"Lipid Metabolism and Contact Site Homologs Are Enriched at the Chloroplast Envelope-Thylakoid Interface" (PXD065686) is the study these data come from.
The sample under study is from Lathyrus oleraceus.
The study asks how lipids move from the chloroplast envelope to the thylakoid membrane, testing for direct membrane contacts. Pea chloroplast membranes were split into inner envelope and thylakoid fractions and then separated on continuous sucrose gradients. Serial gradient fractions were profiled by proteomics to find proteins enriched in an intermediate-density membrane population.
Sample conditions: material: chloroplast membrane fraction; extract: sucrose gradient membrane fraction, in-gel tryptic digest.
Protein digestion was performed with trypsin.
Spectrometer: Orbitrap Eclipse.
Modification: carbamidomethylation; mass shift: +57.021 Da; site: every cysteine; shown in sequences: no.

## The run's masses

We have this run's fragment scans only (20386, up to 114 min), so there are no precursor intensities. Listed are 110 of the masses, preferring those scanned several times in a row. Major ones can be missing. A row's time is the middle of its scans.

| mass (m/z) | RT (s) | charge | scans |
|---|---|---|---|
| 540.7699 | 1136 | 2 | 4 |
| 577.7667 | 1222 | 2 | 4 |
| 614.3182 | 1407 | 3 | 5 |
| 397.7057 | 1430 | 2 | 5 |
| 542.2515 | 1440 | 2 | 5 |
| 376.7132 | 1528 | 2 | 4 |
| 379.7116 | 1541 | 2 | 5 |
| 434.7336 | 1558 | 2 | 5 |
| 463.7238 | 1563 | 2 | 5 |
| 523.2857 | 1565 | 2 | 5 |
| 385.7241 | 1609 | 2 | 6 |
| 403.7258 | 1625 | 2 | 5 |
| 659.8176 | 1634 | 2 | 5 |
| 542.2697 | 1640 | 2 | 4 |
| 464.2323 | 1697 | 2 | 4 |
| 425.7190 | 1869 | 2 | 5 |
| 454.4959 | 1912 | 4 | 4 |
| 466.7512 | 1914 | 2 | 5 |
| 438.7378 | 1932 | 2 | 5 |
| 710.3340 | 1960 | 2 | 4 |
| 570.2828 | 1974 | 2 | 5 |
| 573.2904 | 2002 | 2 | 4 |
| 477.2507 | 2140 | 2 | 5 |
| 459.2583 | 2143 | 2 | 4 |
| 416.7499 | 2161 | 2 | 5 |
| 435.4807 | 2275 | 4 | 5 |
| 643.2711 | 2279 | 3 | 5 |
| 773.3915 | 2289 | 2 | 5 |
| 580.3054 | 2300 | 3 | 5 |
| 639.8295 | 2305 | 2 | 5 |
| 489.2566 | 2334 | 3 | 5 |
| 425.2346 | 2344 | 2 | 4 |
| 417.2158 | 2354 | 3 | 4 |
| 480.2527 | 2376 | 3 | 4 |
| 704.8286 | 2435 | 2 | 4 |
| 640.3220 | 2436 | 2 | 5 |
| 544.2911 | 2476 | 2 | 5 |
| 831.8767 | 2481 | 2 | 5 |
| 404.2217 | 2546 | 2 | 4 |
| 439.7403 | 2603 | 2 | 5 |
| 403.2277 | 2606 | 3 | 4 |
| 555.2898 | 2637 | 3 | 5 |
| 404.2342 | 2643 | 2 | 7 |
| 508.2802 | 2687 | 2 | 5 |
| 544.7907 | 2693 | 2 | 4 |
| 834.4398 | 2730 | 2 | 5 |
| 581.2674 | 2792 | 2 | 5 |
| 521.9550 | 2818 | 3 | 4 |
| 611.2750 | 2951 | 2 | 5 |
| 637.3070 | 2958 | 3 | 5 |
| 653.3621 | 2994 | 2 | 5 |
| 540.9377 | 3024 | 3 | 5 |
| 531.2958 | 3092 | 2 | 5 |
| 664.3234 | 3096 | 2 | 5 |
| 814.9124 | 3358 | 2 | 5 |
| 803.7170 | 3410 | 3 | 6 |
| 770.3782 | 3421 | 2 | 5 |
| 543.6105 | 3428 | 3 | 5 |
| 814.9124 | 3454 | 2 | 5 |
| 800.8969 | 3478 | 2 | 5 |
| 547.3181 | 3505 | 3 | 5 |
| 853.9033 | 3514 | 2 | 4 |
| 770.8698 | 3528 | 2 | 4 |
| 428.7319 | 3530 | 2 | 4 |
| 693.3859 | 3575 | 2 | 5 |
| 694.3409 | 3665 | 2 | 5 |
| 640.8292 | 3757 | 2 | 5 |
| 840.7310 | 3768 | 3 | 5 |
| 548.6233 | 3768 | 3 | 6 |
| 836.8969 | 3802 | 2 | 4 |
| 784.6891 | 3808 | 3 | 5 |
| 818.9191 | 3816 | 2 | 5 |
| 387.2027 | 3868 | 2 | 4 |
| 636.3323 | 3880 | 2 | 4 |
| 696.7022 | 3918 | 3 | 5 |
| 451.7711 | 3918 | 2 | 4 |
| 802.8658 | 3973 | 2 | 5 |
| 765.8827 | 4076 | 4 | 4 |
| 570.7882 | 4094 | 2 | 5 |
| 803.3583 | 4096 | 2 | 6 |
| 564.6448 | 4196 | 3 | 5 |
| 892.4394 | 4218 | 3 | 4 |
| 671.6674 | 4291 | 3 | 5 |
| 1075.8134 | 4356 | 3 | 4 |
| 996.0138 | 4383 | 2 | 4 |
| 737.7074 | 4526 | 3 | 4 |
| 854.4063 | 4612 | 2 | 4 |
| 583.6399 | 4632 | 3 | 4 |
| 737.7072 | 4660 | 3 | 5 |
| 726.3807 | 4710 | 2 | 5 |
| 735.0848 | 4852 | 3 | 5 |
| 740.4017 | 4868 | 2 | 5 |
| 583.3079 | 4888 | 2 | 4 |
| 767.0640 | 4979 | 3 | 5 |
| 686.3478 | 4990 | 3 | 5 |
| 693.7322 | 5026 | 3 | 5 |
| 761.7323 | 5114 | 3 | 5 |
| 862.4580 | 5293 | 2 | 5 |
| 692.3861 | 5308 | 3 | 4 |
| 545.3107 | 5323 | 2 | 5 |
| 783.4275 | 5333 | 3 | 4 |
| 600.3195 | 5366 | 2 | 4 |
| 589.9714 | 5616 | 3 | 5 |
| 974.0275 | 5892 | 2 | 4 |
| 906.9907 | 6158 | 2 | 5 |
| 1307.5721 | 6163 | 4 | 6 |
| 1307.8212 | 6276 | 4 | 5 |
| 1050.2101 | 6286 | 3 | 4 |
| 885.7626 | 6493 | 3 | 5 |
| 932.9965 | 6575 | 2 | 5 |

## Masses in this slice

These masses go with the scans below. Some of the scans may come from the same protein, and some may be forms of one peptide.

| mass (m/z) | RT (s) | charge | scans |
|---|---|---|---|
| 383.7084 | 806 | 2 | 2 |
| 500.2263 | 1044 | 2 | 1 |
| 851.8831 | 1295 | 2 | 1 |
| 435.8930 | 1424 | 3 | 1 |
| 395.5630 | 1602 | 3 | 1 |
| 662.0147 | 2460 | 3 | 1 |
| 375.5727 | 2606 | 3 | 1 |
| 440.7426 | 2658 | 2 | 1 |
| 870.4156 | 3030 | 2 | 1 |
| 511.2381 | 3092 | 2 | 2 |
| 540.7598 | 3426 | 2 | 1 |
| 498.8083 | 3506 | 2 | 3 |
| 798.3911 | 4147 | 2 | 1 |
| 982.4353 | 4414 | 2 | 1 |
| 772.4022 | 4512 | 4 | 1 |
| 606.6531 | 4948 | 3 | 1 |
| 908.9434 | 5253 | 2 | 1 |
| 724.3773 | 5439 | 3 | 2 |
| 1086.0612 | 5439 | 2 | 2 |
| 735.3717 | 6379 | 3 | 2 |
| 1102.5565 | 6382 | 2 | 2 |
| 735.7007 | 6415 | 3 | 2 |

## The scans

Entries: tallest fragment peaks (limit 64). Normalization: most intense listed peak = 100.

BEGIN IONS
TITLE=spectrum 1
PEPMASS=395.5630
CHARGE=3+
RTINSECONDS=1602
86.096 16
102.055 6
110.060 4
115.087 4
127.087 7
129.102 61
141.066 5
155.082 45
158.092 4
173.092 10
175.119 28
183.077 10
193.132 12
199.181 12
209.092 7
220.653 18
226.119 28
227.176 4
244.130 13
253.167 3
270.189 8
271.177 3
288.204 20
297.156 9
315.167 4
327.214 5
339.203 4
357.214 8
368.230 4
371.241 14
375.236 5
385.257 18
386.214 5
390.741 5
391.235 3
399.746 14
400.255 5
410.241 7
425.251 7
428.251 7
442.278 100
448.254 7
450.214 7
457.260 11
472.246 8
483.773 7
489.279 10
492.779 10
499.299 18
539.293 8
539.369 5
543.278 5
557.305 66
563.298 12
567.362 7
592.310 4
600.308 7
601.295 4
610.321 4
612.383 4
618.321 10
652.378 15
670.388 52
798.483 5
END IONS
Fragment ions: y1 +R (175.119), y2 +L (288.204), y3 +S (375.236), y4 +N (489.279), y5 +E (618.321), b3 +LRT (371.241), b5 +PV (567.362), y1-NH3 (158.092), y2-NH3 (271.177), y5-H2O (600.308), y5-NH3 (601.295), b2-NH3 (253.167), b2-NH3++ (127.087), a5 (539.369), Imm-L/I (86.096), Imm-E (102.055)
Peptide: LRTPVENSLR [almost certain]
Protein: Stromal 70 kDa heat shock-related protein, chloroplastic (HSP70, Q02028)
Further peaks fit a co-eluting peptide: EAADKLDGPLR, 3+, precursor 395.55. Ions: y3 (385.257), y4 (442.278), y5 (557.305), y6 (670.388), y7 (798.483)

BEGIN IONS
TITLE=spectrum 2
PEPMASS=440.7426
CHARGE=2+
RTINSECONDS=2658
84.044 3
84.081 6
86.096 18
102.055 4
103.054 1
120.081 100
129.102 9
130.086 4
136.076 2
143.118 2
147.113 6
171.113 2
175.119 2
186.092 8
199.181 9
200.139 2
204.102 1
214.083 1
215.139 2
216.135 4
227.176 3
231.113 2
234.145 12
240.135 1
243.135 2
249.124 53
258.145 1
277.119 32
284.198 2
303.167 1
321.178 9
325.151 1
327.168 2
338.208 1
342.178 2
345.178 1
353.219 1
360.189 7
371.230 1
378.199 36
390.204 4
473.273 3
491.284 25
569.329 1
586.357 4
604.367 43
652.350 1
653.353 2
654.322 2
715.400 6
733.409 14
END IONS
Fragment ions: y1 +K (147.113), y2 +S (234.145), y3 +S (321.178), y4 +G (378.199), y5 +I (491.284), y6 +L (604.367), y7 +E (733.409), b2 +FE (277.119), b3 +L (390.204), y1-H2O (129.102), y1-NH3 (130.086), y2-H2O (216.135), y3-H2O (303.167), y4-H2O (360.189), y5-H2O (473.273), y6-H2O (586.357), y7-H2O (715.400), a2 (249.124), int. IG-CO (143.118), int. IG (171.113), int. LI-CO (199.181), int. EL-CO (215.139), int. LI (227.176), int. IGS-H2O (240.135), int. EL (243.135), int. IGS (258.145), int. LIG (284.198), int. IGSS (345.178), int. LIGS (371.230), Imm-E-H2O (84.044), Imm-K-NH3 (84.081), Imm-L/I (86.096), Imm-E (102.055), Imm-F (120.081)
Peptide: FELIGSSK [almost certain]
Protein: Plastid-lipid-associated protein 6 (KIW84_063637, A0A9D5A532)

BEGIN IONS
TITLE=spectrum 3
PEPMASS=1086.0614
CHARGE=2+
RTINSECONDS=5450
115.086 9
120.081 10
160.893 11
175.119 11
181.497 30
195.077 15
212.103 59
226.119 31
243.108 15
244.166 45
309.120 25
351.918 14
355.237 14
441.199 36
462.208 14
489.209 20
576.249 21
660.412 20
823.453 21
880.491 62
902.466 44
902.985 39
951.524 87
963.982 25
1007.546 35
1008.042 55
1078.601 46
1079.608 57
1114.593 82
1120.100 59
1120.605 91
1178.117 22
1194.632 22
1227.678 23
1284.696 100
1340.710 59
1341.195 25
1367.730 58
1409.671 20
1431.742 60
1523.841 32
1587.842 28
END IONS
Fragment ions: y1 +R (175.119), y6 (660.412), y7 +Y (823.453), y8 +G (880.491), y9 +A (951.524), y10 +Y (1114.593), y11 +L (1227.678), y12 +G (1284.696), y13 +M[Oxidation] (1431.742), y15 +GV (1587.842), b3 +ILQ (355.237), y13-CH4SO (1367.730), y18-H2O++ (963.982)
Peptide: ILQNDGVM[Oxidation]GLYAGYSATLLR [almost certain]
Protein: Protein MITOFERRINLIKE 1 (KIW84_012746, A0A9D5BIA6)

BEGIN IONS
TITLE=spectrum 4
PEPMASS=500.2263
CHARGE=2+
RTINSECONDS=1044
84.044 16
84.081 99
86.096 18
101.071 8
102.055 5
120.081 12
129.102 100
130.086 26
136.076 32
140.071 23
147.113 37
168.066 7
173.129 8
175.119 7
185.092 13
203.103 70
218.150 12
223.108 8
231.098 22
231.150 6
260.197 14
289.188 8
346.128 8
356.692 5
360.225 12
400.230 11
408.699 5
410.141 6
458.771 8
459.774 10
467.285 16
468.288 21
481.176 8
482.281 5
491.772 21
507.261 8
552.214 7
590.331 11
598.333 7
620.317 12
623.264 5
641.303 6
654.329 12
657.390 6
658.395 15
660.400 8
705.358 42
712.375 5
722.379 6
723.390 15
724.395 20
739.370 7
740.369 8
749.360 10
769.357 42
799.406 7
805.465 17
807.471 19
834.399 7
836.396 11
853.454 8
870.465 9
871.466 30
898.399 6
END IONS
Fragment ions: y1 +K (147.113), y2 +A (218.150), y3 +A (289.188), y4 +A (360.225), y5 +M[Oxidation] (507.261), y6 +F (654.329), y7 +D (769.357), y8 +E (898.399), b2 +TE (231.098), b3 +D (346.128), y1-H2O (129.102), y1-NH3 (130.086), y6-CH4SO (590.331), y7-CH4SO (705.358), y8-CH4SO (834.399), a2 (203.103), int. DFM[Oxidation] (410.141), int. DFM[Oxidation]A (481.176), Imm-E-H2O (84.044), Imm-K-NH3 (84.081), Imm-E (102.055), Imm-F (120.081)
Peptide: TEDFM[Oxidation]AAAK [almost certain]
Protein: 3-isopropylmalate dehydratase large subunit (KIW84_063459, A0A9D4W7R0)

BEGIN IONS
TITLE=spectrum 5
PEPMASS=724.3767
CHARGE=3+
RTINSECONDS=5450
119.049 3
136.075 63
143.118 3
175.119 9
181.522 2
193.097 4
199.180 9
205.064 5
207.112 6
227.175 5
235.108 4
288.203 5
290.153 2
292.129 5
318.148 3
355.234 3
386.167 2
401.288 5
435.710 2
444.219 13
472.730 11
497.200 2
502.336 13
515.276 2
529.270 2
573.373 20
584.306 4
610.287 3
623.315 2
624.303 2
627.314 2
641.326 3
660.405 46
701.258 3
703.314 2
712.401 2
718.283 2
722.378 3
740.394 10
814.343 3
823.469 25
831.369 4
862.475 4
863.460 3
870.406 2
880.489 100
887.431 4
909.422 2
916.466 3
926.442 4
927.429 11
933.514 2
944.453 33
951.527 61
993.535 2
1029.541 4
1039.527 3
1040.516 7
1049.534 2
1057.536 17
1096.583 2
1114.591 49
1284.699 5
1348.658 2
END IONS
Same neutral mass as scan 3, at another charge and at about the same time. Recurring here: that scan's b3, y1, y6, y7, y8, y9, y10 and y12.
Fragment ions: y1 +R (175.119), y2 +L (288.203), y3 +L (401.288), y4 +T (502.336), y5 +A (573.373), y6 +S (660.405), y7 +Y (823.469), y8 +G (880.489), y9 +A (951.527), y10 +Y (1114.591), y12 +GL (1284.699), b2 +IL (227.175), b3 +Q (355.234), b5 +ND (584.306), b6 +G (641.326), b7 +V (740.394), b8 +M[Oxidation] (887.431), b9 +G (944.453), b10 +L (1057.536), b13 +YAG (1348.658), y8-H2O (862.475), y8-NH3 (863.460), y9-H2O (933.514), y10-H2O (1096.583), b6-H2O (623.315), b6-NH3 (624.303), b7-H2O (722.378), b8-NH3 (870.406), b9-H2O (926.442), b9-NH3 (927.429), b10-CH4SO (993.535), b10-H2O (1039.527), b10-NH3 (1040.516), a2 (199.180), a7 (712.401), a10 (1029.541), int. M[Oxidation]G (205.064), int. YA-CO (207.112), int. YA (235.108), int. YAG (292.129), int. M[Oxidation]GL (318.148), int. NDGV (386.167), Imm-Y (136.075)
Peptide: ILQNDGVM[Oxidation]GLYAGYSATLLR [almost certain]
Protein: Protein MITOFERRINLIKE 1 (KIW84_012746, A0A9D5BIA6)

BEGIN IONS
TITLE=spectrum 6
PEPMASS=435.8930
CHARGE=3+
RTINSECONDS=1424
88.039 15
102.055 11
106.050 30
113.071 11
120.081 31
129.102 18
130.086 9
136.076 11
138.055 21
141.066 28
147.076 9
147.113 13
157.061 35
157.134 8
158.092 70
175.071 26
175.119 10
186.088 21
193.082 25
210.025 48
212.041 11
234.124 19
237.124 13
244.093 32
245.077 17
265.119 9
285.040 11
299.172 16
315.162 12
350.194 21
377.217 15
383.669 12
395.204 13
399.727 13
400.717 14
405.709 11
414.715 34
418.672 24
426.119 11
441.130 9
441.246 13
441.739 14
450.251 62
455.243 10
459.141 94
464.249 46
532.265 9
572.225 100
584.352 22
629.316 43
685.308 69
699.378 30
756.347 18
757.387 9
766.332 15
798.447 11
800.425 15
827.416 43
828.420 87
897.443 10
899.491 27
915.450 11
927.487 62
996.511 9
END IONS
Fragment ions: y1 +S (106.050), y2 +S (193.082), b5 (584.352), b6 +D (699.378), b6++ (350.194), b7 +E (828.420), b7++ (414.715), b8 +V (927.487), b8++ (464.249), y1-H2O (88.039), y2-H2O (175.071), b7-H2O++ (405.709), b8-H2O++ (455.243), a7 (800.425), a8 (899.491), Imm-E (102.055)
Peptide: RKGLEDEVVSSS [almost certain]
Protein: Protein MITOFERRINLIKE 1 (KIW84_012746, A0A9D5BIA6)
Further peaks fit a co-eluting peptide: NFAM[Oxidation]PTPHGYR, 3+, precursor 436.20. Ions: y1 (175.119), y3 (395.204), y4 (532.265), y5 (629.316), y7 (827.416)

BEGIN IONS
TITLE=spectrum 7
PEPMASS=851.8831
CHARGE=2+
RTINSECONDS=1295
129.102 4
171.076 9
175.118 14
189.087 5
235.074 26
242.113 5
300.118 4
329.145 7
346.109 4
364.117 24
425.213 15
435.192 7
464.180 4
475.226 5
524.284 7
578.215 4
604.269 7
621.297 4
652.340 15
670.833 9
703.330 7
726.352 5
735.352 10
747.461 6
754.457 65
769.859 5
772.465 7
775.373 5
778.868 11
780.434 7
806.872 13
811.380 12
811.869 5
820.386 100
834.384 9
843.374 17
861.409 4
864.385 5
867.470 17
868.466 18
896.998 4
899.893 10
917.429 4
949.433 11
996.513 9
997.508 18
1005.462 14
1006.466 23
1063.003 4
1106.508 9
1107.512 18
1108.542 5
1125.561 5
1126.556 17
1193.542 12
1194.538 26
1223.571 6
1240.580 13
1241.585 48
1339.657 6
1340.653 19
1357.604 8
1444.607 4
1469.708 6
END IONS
Fragment ions: y1 +R (175.118), y3 +SY (425.213), y4 +V (524.284), y5 +Q (652.340), y6 +K (780.434), y7 +S (867.470), y8 +E (996.513), y9 +E (1125.561), y10 +D (1240.580), y11 +V (1339.657), b2 +M[Oxidation]S (235.074), b3 +E (364.117), b5 +VD (578.215), y9-NH3 (1108.542), y10-NH3 (1223.571), y13-NH3++ (769.859), b2-CH4SO (171.076), b3-CH4SO (300.118), b3-H2O (346.109), parent-NH3++ (843.374), y7 isotope (868.466)
Peptide: M[Oxidation]SEVDEESKQVSYR [almost certain]
Protein: Stromal 70 kDa heat shock-related protein, chloroplastic (HSP70, Q02028)

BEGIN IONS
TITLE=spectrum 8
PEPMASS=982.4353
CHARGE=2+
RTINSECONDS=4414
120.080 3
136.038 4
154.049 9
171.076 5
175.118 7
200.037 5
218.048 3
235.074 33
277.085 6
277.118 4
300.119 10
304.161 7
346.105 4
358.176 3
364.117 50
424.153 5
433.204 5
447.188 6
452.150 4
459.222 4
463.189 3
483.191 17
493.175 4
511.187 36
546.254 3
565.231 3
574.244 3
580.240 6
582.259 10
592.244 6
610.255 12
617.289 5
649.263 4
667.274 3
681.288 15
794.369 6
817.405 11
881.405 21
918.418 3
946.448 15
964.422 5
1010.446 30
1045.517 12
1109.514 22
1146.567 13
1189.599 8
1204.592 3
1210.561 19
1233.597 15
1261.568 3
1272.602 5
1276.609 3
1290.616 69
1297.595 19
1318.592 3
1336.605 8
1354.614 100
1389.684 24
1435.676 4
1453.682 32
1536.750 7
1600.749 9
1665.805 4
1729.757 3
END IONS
Fragment ions: y1 +R (175.118), y2 +E (304.161), y3 +E (433.204), y4 +M[Oxidation] (580.240), y5 +T (681.288), y6 +L (794.369), y7 +S (881.405), y8 +E (1010.446), y9 +V (1109.514), y10 +T (1210.561), y11 +S (1297.595), y12 +G (1354.614), y13 +V (1453.682), y14 +F (1600.749), b2 +SM[Oxidation] (235.074), b3 +E (364.117), b4 +F (511.187), b5 +V (610.255), b6 +G (667.274), y5-CH4SO (617.289), y7-CH4SO (817.405), y8-CH4SO (946.448), y9-CH4SO (1045.517), y9-H2O++ (546.254), y10-CH4SO (1146.567), y11-CH4SO (1233.597), y12-CH4SO (1290.616), y12-H2O (1336.605), y13-CH4SO (1389.684), y13-H2O (1435.676), y14-CH4SO (1536.750), y15-CH4SO (1665.805), b2-CH4SO (171.076), b3-CH4SO (300.119), b3-H2O (346.105), b4-CH4SO (447.188), b4-H2O (493.175), b5-H2O (592.244), b6-H2O (649.263), a4 (483.191), a5 (582.259), int. M[Oxidation]E (277.085), int. EF (277.118), int. M[Oxidation]EF (424.153), Imm-F (120.080)
Peptide: SM[Oxidation]EFVGSTVESLTM[Oxidation]EER [almost certain]
Protein: 3-isopropylmalate dehydratase large subunit (KIW84_063459, A0A9D4W7R0)

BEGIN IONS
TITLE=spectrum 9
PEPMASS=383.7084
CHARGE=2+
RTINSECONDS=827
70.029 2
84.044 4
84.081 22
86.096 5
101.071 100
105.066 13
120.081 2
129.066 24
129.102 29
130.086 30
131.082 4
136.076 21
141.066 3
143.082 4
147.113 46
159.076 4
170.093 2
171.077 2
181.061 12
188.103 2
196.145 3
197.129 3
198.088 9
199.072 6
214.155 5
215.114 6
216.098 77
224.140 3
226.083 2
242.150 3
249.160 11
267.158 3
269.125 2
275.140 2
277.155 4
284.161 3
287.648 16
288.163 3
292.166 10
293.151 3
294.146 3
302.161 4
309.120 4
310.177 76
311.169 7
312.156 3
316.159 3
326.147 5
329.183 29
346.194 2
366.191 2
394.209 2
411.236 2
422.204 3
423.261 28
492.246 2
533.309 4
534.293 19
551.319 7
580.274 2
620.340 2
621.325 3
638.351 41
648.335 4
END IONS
Fragment ions: y1 +K (147.113), y2 +Y (310.177), y3 +I (423.261), y4 +Q (551.319), y5 +S (638.351), b2 +GA (129.066), b3 +S (216.098), y1-H2O (129.102), y1-NH3 (130.086), y2-H2O (292.166), y2-NH3 (293.151), y4-H2O (533.309), y4-NH3 (534.293), y5-H2O (620.340), y5-NH3 (621.325), y5-NH3++ (311.169), y6-H2O++ (346.194), b3-H2O (198.088), b4-H2O (326.147), a2 (101.071), a3 (188.103), int. AS-CO (131.082), int. AS-H2O (141.066), int. AS (159.076), int. QI-CO (214.155), int. QI (242.150), int. IY-CO (249.160), int. IY (277.155), int. SQI (329.183), int. SQIY (492.246), Imm-Q-NH3 (84.044), Imm-K-NH3 (84.081), Imm-L/I (86.096), Imm-Y (136.076)
Peptide: GASQIYK [almost certain]
Protein: Protein MITOFERRINLIKE 1 (KIW84_012746, A0A9D5BIA6)

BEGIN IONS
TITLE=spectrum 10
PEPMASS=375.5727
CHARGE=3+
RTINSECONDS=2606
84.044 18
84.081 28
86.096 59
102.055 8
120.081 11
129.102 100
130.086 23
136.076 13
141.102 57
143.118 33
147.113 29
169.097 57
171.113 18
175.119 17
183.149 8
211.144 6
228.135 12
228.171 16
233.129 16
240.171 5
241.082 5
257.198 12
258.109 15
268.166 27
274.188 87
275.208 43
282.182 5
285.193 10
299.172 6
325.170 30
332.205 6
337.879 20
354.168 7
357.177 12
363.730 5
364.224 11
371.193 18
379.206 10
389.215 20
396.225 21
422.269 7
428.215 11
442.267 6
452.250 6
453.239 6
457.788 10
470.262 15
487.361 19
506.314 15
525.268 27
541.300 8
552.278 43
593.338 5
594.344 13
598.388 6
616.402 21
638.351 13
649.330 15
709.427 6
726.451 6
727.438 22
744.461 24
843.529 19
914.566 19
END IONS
Fragment ions: y1 +K (147.113), y2 +K (275.208), y4 +LV (487.361), y5 +E (616.402), y6 +Q (744.461), y7 +V (843.529), y7++ (422.269), y8 +A (914.566), y8++ (457.788), y9++ +P (506.314), y9+++ (337.879), b2 +IP (211.144), b3 +A (282.182), b6 +VQE (638.351), y1-H2O (129.102), y1-NH3 (130.086), y2-H2O (257.198), y5-H2O (598.388), y6-H2O (726.451), y6-NH3 (727.438), y6-H2O++ (363.730), y6-NH3++ (364.224), a2 (183.149), int. PAV (268.166), int. AVQ (299.172), int. VQE (357.177), int. QEL (371.193), int. PAVQ (396.225), int. AVQE (428.215), int. VQEL (470.262), int. PAVQE (525.268), Imm-E-H2O (84.044), Imm-K-NH3 (84.081), Imm-L/I (86.096), Imm-E (102.055)
Peptide: IPAVQELVKK [almost certain]
Protein: Stromal 70 kDa heat shock-related protein, chloroplastic (HSP70, Q02028)

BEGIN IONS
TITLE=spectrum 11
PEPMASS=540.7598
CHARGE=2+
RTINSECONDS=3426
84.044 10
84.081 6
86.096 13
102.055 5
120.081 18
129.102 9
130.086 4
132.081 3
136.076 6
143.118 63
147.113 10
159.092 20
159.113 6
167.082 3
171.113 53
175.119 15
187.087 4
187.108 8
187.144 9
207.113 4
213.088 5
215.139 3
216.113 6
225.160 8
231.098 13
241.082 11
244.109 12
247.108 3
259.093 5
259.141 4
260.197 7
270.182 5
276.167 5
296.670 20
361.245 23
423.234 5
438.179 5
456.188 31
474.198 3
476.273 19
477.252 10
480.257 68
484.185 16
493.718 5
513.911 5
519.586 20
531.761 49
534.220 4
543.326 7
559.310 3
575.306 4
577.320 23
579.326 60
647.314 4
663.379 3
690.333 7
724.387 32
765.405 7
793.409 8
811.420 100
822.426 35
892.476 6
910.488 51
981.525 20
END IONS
Fragment ions: y1 +R (175.119), y2 +T (276.167), y3 +F (423.234), y4 +G (480.257), y5 +V (579.326), y6 +W (765.405), y7 +G (822.426), b2 +EE (259.093), y2-NH3 (259.141), b2-H2O (241.082), b4-H2O (484.185), a1 (102.055), a2 (231.098), Imm-E-H2O (84.044), Imm-F (120.081), Imm-W (159.092)
Peptide: EEGWVGFTR [almost certain]
Protein: Protein MITOFERRINLIKE 1 (KIW84_012746, A0A9D5BIA6)

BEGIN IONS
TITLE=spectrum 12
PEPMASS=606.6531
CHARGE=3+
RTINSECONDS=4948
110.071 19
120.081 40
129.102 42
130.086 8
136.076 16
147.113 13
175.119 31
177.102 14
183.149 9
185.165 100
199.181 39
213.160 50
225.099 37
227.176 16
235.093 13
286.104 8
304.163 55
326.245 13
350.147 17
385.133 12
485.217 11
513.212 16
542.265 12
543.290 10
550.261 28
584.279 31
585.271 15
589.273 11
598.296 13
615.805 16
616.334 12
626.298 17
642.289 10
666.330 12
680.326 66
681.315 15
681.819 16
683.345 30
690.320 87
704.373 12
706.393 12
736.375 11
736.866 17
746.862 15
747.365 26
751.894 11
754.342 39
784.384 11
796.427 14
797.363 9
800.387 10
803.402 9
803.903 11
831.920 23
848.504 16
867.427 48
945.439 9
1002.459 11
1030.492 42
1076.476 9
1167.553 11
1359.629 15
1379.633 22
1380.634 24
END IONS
Fragment ions: y1 +R (175.119), y2 +E (304.163), y6 (754.342), y7 +I (867.427), y8 +Y (1030.492), y9 +H (1167.553), y9++ (584.279), y11 +PD (1379.633), y11++ (690.320), y12++ +I (746.862), y13++ +I (803.402), b2 +LV (213.160), b3 +I (326.245), y11-H2O++ (681.315), a2 (185.165), int. II-CO (199.181), int. II (227.176), int. PDH (350.147), int. PDHY (513.212), int. PDHYI (626.298), Imm-H (110.071), Imm-F (120.081), Imm-Y (136.076), y11-H2O++ isotope (681.819), y12++ isotope (747.365), y13++ isotope (803.903), y11 isotope (1380.634)
Peptide: LVIIPDHYIFTSDER [almost certain]
Protein: 3-isopropylmalate dehydratase large subunit (KIW84_063459, A0A9D4W7R0)

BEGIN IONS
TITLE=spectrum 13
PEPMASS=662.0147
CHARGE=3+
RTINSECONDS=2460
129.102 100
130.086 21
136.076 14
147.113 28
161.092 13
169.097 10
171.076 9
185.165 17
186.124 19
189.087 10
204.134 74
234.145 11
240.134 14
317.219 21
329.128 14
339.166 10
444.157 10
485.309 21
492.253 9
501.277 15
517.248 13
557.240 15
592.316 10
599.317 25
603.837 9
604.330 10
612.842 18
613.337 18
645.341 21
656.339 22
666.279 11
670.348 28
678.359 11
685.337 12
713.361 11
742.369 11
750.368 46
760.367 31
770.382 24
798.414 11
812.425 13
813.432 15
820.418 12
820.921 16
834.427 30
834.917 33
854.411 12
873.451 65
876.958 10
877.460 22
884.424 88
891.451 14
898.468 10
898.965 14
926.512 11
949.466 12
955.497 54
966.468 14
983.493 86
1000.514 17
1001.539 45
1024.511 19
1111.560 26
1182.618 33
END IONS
Fragment ions: y1 +K (147.113), y2 +G (204.134), y3 +I (317.219), y5 +PA (485.309), y6 +C (645.341), y7 +D (760.367), y8 +L (873.451), y9 +K (1001.539), y9++ (501.277), b5 (599.317), b6 +N (713.361), b7 +G (770.382), b8 +N (884.424), b9 +V (983.493), b9++ (492.253), b11++ +KL (612.842), b12++ +D (670.348), b13++ +C (750.368), y1-H2O (129.102), y1-NH3 (130.086), y2-H2O (186.124), b9-NH3 (966.468), b11-H2O++ (603.837), b11-NH3++ (604.330), a2 (185.165), a9 (955.497), parent-NH3+++ (656.339), int. PA (169.097), int. CPA (329.128), int. DCPA (444.157), int. KLDC (517.248)
Peptide: VIRDDNGNVKLDCPAIGK [almost certain]
Protein: Stromal 70 kDa heat shock-related protein, chloroplastic (HSP70, Q02028)

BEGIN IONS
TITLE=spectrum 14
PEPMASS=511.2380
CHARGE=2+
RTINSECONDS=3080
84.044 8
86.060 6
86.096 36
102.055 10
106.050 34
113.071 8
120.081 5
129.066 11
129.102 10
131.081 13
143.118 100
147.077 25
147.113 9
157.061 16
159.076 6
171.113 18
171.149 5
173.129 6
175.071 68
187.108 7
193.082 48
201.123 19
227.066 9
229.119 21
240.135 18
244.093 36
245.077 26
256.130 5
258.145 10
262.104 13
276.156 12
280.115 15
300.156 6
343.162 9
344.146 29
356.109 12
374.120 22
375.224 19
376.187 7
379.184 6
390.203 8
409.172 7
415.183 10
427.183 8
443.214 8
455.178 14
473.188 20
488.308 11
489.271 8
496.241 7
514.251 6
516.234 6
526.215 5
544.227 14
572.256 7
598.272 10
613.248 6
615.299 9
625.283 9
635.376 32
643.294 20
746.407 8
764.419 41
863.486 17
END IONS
Compared with scan 6, this peptide measures about 284.20 Da lighter. The peaks in common include scan 6's y1 and y2. Moved by the same mass: that scan's b5 to 300.156 (b3 here), b6 to 415.183 (b4 here), b7 to 544.227 (b5 here), b8 to 643.294 (b6 here).
Fragment ions: y1 +S (106.050), y2 +S (193.082), y3 +S (280.115), y4 +V (379.184), b2 +GL (171.113), b3 +E (300.156), b4 +D (415.183), b5 +E (544.227), b6 +V (643.294), y2-H2O (175.071), y3-H2O (262.104), b5-H2O (526.215), b6-H2O (625.283), a2 (143.118), a5 (516.234), a6 (615.299), int. DEV (344.146), int. EDE-H2O (356.109), int. EDE (374.120), int. DEVV (443.214), int. EDEV (473.188), Imm-E-H2O (84.044), Imm-L/I (86.096), Imm-E (102.055)
Peptide: GLEDEVVSSS [almost certain]
Protein: Protein MITOFERRINLIKE 1 (KIW84_012746, A0A9D5BIA6)

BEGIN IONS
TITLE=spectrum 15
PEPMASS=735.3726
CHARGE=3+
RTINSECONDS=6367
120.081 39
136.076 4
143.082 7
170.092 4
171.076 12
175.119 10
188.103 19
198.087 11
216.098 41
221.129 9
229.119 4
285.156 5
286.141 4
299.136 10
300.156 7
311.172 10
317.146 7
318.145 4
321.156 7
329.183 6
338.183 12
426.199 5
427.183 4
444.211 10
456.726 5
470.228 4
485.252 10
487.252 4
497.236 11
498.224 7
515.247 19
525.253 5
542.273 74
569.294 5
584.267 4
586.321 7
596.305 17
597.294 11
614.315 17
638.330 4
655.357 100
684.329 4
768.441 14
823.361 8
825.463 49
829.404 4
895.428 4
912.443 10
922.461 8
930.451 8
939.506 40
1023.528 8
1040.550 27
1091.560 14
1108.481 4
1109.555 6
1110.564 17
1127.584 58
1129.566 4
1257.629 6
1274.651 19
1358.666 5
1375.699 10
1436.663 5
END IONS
Fragment ions: y1 +R (175.119), y2 +Y (338.183), y3 +F (485.252), y4 +G (542.273), y5 +L (655.357), y6 +I (768.441), y7 +G (825.463), y8 +N (939.506), y9 +T (1040.550), y10 +S (1127.584), y11 +F (1274.651), y12 +T (1375.699), b2 +NT (216.098), b3 +L (329.183), b4 +D (444.211), b5 +A (515.247), b6 +V (614.315), b8 +SQ (829.404), b9 +T (930.451), b14 (1436.663), y2-NH3 (321.156), y5-NH3 (638.330), y9-NH3 (1023.528), y10-NH3 (1110.564), y11-NH3 (1257.629), y12-NH3 (1358.666), b2-H2O (198.087), b3-H2O (311.172), b4-H2O (426.199), b4-NH3 (427.183), b5-H2O (497.236), b5-NH3 (498.224), b6-H2O (596.305), b6-NH3 (597.294), b9-H2O (912.443), a2 (188.103), a5 (487.252), a6 (586.321), int. LD (229.119), int. NGI (285.156), int. DAV (286.141), int. SQT-H2O (299.136), int. LDA (300.156), int. SQT (317.146), Imm-F (120.081), Imm-Y (136.076)
Peptide: NTLDAVSQTFSTNGILGFYR [almost certain]
Protein: Protein MITOFERRINLIKE 1 (KIW84_012746, A0A9D5BIA6)

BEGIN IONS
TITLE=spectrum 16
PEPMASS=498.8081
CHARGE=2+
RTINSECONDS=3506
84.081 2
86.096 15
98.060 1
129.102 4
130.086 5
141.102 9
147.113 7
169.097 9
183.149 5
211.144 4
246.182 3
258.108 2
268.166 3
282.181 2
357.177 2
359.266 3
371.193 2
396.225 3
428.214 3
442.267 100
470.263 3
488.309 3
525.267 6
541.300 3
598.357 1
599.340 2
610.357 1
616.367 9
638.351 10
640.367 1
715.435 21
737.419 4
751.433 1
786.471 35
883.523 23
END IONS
Against scan 10, the neutral mass is about 128.09 Da lighter. Recurring here: that scan's b2, b3, b6 and y1. Moved by the same mass: that scan's y4 to 359.266 (y3 here), y5 to 488.309 (y4 here), y6 to 616.367 (y5 here), y7 to 715.435 (y6 here), y8 to 786.471 (y7 here).
Fragment ions: y1 +K (147.113), y2 +V (246.182), y3 +L (359.266), y4 +E (488.309), y5 +Q (616.367), y6 +V (715.435), y7 +A (786.471), y8 +P (883.523), y8++ (442.267), b2 +IP (211.144), b3 +A (282.181), b6 +VQE (638.351), b7 +L (751.433), y1-H2O (129.102), y1-NH3 (130.086), y5-H2O (598.357), y5-NH3 (599.340), a2 (183.149), a6 (610.357), int. PA-CO (141.102), int. PA (169.097), int. QE (258.108), int. PAV (268.166), int. VQE (357.177), int. QEL (371.193), int. PAVQ (396.225), int. AVQE (428.214), int. VQEL (470.263), int. PAVQE (525.267), Imm-K-NH3 (84.081), Imm-L/I (86.096)
Peptide: IPAVQELVK [almost certain]
Protein: Stromal 70 kDa heat shock-related protein, chloroplastic (HSP70, Q02028)

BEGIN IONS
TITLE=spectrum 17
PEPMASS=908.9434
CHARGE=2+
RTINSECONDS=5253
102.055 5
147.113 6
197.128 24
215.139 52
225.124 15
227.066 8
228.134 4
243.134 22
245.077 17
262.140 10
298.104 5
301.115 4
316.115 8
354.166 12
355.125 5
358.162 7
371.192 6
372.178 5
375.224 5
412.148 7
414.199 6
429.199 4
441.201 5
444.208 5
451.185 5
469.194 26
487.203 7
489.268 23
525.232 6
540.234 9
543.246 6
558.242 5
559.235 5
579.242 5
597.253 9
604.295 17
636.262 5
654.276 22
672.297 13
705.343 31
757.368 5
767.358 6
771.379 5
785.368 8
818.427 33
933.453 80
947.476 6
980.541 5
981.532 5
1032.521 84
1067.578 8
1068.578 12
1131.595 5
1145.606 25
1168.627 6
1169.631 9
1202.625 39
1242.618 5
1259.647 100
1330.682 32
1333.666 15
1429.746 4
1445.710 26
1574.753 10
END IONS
Fragment ions: y1 +K (147.113), y2 +D (262.140), y3 +L (375.224), y4 +N (489.268), y5 +D (604.295), y6 +T (705.343), y7 +L (818.427), y8 +D (933.453), y9 +V (1032.521), y10 +L (1145.606), y11 +G (1202.625), y12 +G (1259.647), y13 +A (1330.682), y14 +D (1445.710), y15 +E (1574.753), b2 +EL (243.134), b3 +E (372.178), b4 +D (487.203), b5 +A (558.242), b8 +GGL (785.368), y12-NH3 (1242.618), b2-H2O (225.124), b3-H2O (354.166), b4-H2O (469.194), b5-H2O (540.234), b6-H2O (597.253), b7-H2O (654.276), b8-H2O (767.358), a1 (102.055), a2 (215.139), a8 (757.368), int. ED-H2O (227.066), int. NL (228.134), int. ED (245.077), int. EDA-H2O (298.104), int. DAGG (301.115), int. EDA (316.115), int. LED (358.162), int. LEDA (429.199), int. LTDN (444.208)
Peptide: ELEDAGGLVDLTDNLDK [almost certain]
Protein: Plastid-lipid-associated protein 6 (KIW84_063637, A0A9D5A532)

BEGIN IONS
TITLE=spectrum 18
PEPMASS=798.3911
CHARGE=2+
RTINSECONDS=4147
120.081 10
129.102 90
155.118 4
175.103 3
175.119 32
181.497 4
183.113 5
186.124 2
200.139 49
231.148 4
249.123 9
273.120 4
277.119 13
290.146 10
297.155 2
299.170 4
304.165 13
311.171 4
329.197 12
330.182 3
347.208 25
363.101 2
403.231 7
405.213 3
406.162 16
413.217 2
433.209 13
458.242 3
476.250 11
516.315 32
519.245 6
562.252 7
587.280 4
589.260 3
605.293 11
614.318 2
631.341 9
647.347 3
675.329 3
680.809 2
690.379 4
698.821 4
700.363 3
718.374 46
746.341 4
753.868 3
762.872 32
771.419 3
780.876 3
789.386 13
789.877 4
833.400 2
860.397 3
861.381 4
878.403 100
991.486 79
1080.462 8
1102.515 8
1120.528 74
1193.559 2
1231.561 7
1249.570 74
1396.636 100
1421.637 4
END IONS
Fragment ions: y1 +R (175.119), y2 +D (290.146), y3 +L (403.231), y4 +L (516.315), y5 +D (631.341), y8 +LCS (991.486), y9 +E (1120.528), y10 +E (1249.570), y11 +F (1396.636), y11++ (698.821), y12++ +K (762.872), b2 +AK (200.139), b3 +F (347.208), b4 +E (476.250), b5 +E (605.293), b6 +L (718.374), b7 +C (878.403), b9 +SD (1080.462), b10 +L (1193.559), y2-NH3 (273.120), y5-NH3 (614.318), y9-H2O (1102.515), y10-H2O (1231.561), y12-H2O++ (753.868), b2-NH3 (183.113), b3-H2O (329.197), b3-NH3 (330.182), b4-H2O (458.242), b5-H2O (587.280), b6-H2O (700.363), b7-H2O (860.397), b7-NH3 (861.381), a6 (690.379), parent-H2O++ (789.386), parent-NH3++ (789.877), int. FE-CO (249.123), int. FE (277.119), int. KFE (405.213), int. FEE (406.162), int. FEEL (519.245), Imm-F (120.081)
Peptide: AKFEELCSDLLDR [almost certain]
Protein: Stromal 70 kDa heat shock-related protein, chloroplastic (HSP70, Q02028)

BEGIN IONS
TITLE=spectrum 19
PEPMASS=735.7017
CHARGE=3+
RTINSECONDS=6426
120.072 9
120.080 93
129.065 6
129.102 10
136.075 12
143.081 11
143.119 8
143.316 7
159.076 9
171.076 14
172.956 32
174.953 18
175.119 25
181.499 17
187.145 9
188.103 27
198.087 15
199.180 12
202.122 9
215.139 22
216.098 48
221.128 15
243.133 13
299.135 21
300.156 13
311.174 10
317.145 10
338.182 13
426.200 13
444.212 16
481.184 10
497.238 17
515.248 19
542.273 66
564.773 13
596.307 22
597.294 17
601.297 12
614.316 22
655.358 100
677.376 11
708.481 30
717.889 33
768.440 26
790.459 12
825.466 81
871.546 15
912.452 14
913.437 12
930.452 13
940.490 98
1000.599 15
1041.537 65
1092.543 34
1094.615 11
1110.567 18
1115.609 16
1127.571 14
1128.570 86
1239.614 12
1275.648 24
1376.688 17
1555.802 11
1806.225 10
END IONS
Compared with scan 15, this peptide measures about 0.99 Da heavier. Shared peaks include scan 15's b6, b9, y1, y2, y4, y5, y6 and y7. Shifted by that mass: scan 15's y8 to 940.490, y9 to 1041.537, y10 to 1128.570, y11 to 1275.648, y12 to 1376.688.
Fragment ions: y1 +R (175.119), y2 +Y (338.182), y3++ +F (243.133), y4 +G (542.273), y5 +L (655.358), y6 +I (768.440), y7 +G (825.466), y8 +N[Deamidated] (940.490), y9 +T (1041.537), y10 +S (1128.570), y11 +F (1275.648), y12 +T (1376.688), b2 +NT (216.098), b4 +LD (444.212), b5 +A (515.248), b6 +V (614.316), b9 +SQT (930.452), y10-H2O (1110.567), b2-H2O (198.087), b3-H2O (311.174), b4-H2O (426.200), b5-H2O (497.238), b6-H2O (596.307), b6-NH3 (597.294), b9-H2O (912.452), b9-NH3 (913.437), a2 (188.103), int. TL-CO (187.145), int. TL (215.139), int. SQT-H2O (299.135), int. LDA (300.156), int. SQT (317.145), Imm-F (120.080), Imm-Y (136.075)
Peptide: NTLDAVSQTFSTN[Deamidated]GILGFYR [almost certain]
Protein: Protein MITOFERRINLIKE 1 (KIW84_012746, A0A9D5BIA6)

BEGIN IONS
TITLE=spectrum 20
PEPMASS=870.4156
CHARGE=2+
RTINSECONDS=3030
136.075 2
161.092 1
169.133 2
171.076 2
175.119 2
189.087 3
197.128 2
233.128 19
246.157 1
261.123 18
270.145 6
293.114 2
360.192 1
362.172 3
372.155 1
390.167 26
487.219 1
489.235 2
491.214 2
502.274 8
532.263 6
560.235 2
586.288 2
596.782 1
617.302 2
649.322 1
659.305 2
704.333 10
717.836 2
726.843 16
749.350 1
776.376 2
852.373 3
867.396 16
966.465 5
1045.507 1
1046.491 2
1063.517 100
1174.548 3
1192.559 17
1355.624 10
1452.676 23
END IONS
Fragment ions: y1 +R (175.119), y2 +A (246.157), y4 +QQ (502.274), y5 +D (617.302), y6 +S (704.333), y7 +Y (867.396), y8 +V (966.465), y9 +P (1063.517), y9++ (532.263), y10 +E (1192.559), y10++ (596.782), y11 +Y (1355.624), y12 +P (1452.676), y12++ (726.843), y13++ +V (776.376), b2 +TS (189.087), y9-H2O (1045.507), y9-NH3 (1046.491), y10-H2O (1174.548), y12-H2O++ (717.836), b2-H2O (171.076), b3-H2O (270.145), b6-H2O (659.305), a2 (161.092), int. VP-CO (169.133), int. VP (197.128), int. PY-CO (233.128), int. PY (261.123), int. YE (293.114), int. VPY (360.192), int. PYE-H2O (372.155), int. PYE (390.167), int. PYEP (487.219), int. VPYE (489.235), int. PYEPV (586.288), int. PYEPVY (749.350), Imm-Y (136.075)
Peptide: TSVPYEPVYSDQQAR [almost certain]
Protein: 3-isopropylmalate dehydratase large subunit (KIW84_063459, A0A9D4W7R0)

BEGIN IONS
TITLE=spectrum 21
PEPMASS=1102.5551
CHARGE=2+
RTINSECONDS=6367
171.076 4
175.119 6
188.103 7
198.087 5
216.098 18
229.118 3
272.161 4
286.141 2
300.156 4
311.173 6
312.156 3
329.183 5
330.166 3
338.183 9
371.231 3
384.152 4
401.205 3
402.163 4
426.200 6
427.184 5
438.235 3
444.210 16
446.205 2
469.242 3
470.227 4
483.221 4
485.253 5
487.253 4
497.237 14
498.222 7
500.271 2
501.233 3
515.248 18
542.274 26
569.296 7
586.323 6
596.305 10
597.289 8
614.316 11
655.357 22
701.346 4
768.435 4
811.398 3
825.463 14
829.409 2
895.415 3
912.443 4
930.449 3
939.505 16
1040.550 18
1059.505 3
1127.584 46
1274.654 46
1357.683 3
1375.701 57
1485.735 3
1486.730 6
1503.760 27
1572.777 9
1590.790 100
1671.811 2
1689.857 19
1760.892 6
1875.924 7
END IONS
Same neutral mass as scan 15, in a different charge state and at about the same time. Recurring here: that scan's y5, y6, y7, y8, y9, y10, y11 and y12.
Fragment ions: y1 +R (175.119), y2 +Y (338.183), y3 +F (485.253), y4 +G (542.274), y5 +L (655.357), y6 +I (768.435), y7 +G (825.463), y8 +N (939.505), y9 +T (1040.550), y10 +S (1127.584), y11 +F (1274.654), y12 +T (1375.701), y13 +Q (1503.760), y14 +S (1590.790), y15 +V (1689.857), y16 +A (1760.892), y17 +D (1875.924), b2 +NT (216.098), b3 +L (329.183), b4 +D (444.210), b5 +A (515.248), b6 +V (614.316), b7 +S (701.346), b8 +Q (829.409), b9 +T (930.449), y12-H2O (1357.683), y13-NH3 (1486.730), y14-H2O (1572.777), b2-H2O (198.087), b3-H2O (311.173), b3-NH3 (312.156), b4-H2O (426.200), b4-NH3 (427.184), b5-H2O (497.237), b5-NH3 (498.222), b6-H2O (596.305), b6-NH3 (597.289), b8-H2O (811.398), b9-H2O (912.443), b10-H2O (1059.505), a2 (188.103), a5 (487.253), a6 (586.323), int. LD (229.118), int. DAV (286.141), int. LDA (300.156), int. TLD (330.166), int. TLDA (401.205)
Peptide: NTLDAVSQTFSTNGILGFYR [almost certain]
Protein: Protein MITOFERRINLIKE 1 (KIW84_012746, A0A9D5BIA6)

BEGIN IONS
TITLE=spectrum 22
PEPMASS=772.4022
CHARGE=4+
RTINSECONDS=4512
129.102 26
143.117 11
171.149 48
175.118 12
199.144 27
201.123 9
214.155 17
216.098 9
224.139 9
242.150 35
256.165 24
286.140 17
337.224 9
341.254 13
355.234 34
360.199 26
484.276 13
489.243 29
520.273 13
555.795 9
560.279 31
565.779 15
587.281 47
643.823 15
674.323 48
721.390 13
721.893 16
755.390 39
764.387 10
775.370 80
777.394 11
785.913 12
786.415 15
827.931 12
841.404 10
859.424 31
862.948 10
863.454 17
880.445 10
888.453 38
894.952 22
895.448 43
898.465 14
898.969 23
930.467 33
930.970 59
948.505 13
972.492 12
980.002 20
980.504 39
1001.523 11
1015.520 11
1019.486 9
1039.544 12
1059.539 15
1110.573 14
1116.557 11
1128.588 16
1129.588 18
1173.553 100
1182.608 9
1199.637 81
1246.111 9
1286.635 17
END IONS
Fragment ions: y1 +R (175.118), y3 +GQ (360.199), y4 +E (489.243), y5 +A (560.279), y6 +N (674.323), y7 +T (775.370), y8 +I (888.453), y11 +PTI (1199.637), y14++ +GGK (721.390), y15++ +E (785.913), y16++ +M[Oxidation] (859.424), y17++ +A (894.952), y18++ +A (930.467), y19++ +V (980.002), y20++ +A (1015.520), b2 +VV (199.144), b3 +G (256.165), b5 +ID (484.276), b12 (1128.588), y11-NH3 (1182.608), y15-NH3++ (777.394), y17-CH4SO++ (862.948), y18-CH4SO++ (898.465), b11-H2O (1039.544), b12-H2O (1110.573), a2 (171.149), int. TN (216.098), int. AVA (242.150), int. GID (286.140), y14++ isotope (721.893), y15++ isotope (786.415), y17-CH4SO++ isotope (863.454), y17++ isotope (895.448), y18-CH4SO++ isotope (898.969), y18++ isotope (930.970), y19++ isotope (980.504), b12 isotope (1129.588)
Peptide: VVGIDLGTTNSAVAAM[Oxidation]EGGKPTIITNAEGQR [almost certain]
Protein: Stromal 70 kDa heat shock-related protein, chloroplastic (HSP70, Q02028)

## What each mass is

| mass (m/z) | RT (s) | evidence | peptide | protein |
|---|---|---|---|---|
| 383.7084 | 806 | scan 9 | GASQIYK | Protein MITOFERRINLIKE 1 (A0A9D5BIA6) |
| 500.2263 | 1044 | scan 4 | TEDFM[Oxidation]AAAK | 3-isopropylmalate dehydratase large subunit (A0A9D4W7R0) |
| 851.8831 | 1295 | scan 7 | M[Oxidation]SEVDEESKQVSYR | HSP70 |
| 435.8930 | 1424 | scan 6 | RKGLEDEVVSSS | Protein MITOFERRINLIKE 1 (A0A9D5BIA6) |
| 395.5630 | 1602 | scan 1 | LRTPVENSLR | HSP70 |
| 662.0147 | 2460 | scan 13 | VIRDDNGNVKLDCPAIGK | HSP70 |
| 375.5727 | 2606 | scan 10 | IPAVQELVKK | HSP70 |
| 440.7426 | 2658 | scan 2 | FELIGSSK | Plastid-lipid-associated protein 6 (A0A9D5A532) |
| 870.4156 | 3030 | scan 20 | TSVPYEPVYSDQQAR | 3-isopropylmalate dehydratase large subunit (A0A9D4W7R0) |
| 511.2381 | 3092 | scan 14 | GLEDEVVSSS | Protein MITOFERRINLIKE 1 (A0A9D5BIA6) |
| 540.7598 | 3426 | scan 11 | EEGWVGFTR | Protein MITOFERRINLIKE 1 (A0A9D5BIA6) |
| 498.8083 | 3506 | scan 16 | IPAVQELVK | HSP70 |
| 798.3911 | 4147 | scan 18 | AKFEELCSDLLDR | HSP70 |
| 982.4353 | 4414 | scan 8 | SM[Oxidation]EFVGSTVESLTM[Oxidation]EER | 3-isopropylmalate dehydratase large subunit (A0A9D4W7R0) |
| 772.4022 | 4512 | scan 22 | VVGIDLGTTNSAVAAM[Oxidation]EGGKPTIITNAEGQR | HSP70 |
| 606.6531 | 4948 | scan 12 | LVIIPDHYIFTSDER | 3-isopropylmalate dehydratase large subunit (A0A9D4W7R0) |
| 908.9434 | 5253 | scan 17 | ELEDAGGLVDLTDNLDK | Plastid-lipid-associated protein 6 (A0A9D5A532) |
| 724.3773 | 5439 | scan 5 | ILQNDGVM[Oxidation]GLYAGYSATLLR | Protein MITOFERRINLIKE 1 (A0A9D5BIA6) |
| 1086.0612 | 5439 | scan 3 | ILQNDGVM[Oxidation]GLYAGYSATLLR | Protein MITOFERRINLIKE 1 (A0A9D5BIA6) |
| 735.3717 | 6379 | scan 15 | NTLDAVSQTFSTNGILGFYR | Protein MITOFERRINLIKE 1 (A0A9D5BIA6) |
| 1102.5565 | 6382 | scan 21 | NTLDAVSQTFSTNGILGFYR | Protein MITOFERRINLIKE 1 (A0A9D5BIA6) |
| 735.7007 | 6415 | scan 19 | NTLDAVSQTFSTN[Deamidated]GILGFYR | Protein MITOFERRINLIKE 1 (A0A9D5BIA6) |

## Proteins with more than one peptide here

- Scans 1, 7, 10, 13, 16, 18 and 22: 7 peptides of Stromal 70 kDa heat shock-related protein, chloroplastic (HSP70, Q02028). These scans cover residues 70-100, 143-174, 364-386 and 407-416 of its 706 residues.
- Scans 2 and 17: 2 peptides of Plastid-lipid-associated protein 6 (KIW84_063637, A0A9D5A532). These scans cover residues 106-122 and 198-205 of its 272 residues.
- Scans 3, 5, 6, 9, 11, 14, 15, 19 and 21: 6 peptides of Protein MITOFERRINLIKE 1 (KIW84_012746, A0A9D5BIA6). These scans cover residues 111-137, 216-235, 323-331 and 365-376 of its 376 residues.
- Scans 4, 8, 12 and 20: 4 peptides of 3-isopropylmalate dehydratase large subunit (KIW84_063459, A0A9D4W7R0). These scans cover residues 126-140, 271-287, 318-332 and 381-389 of its 509 residues.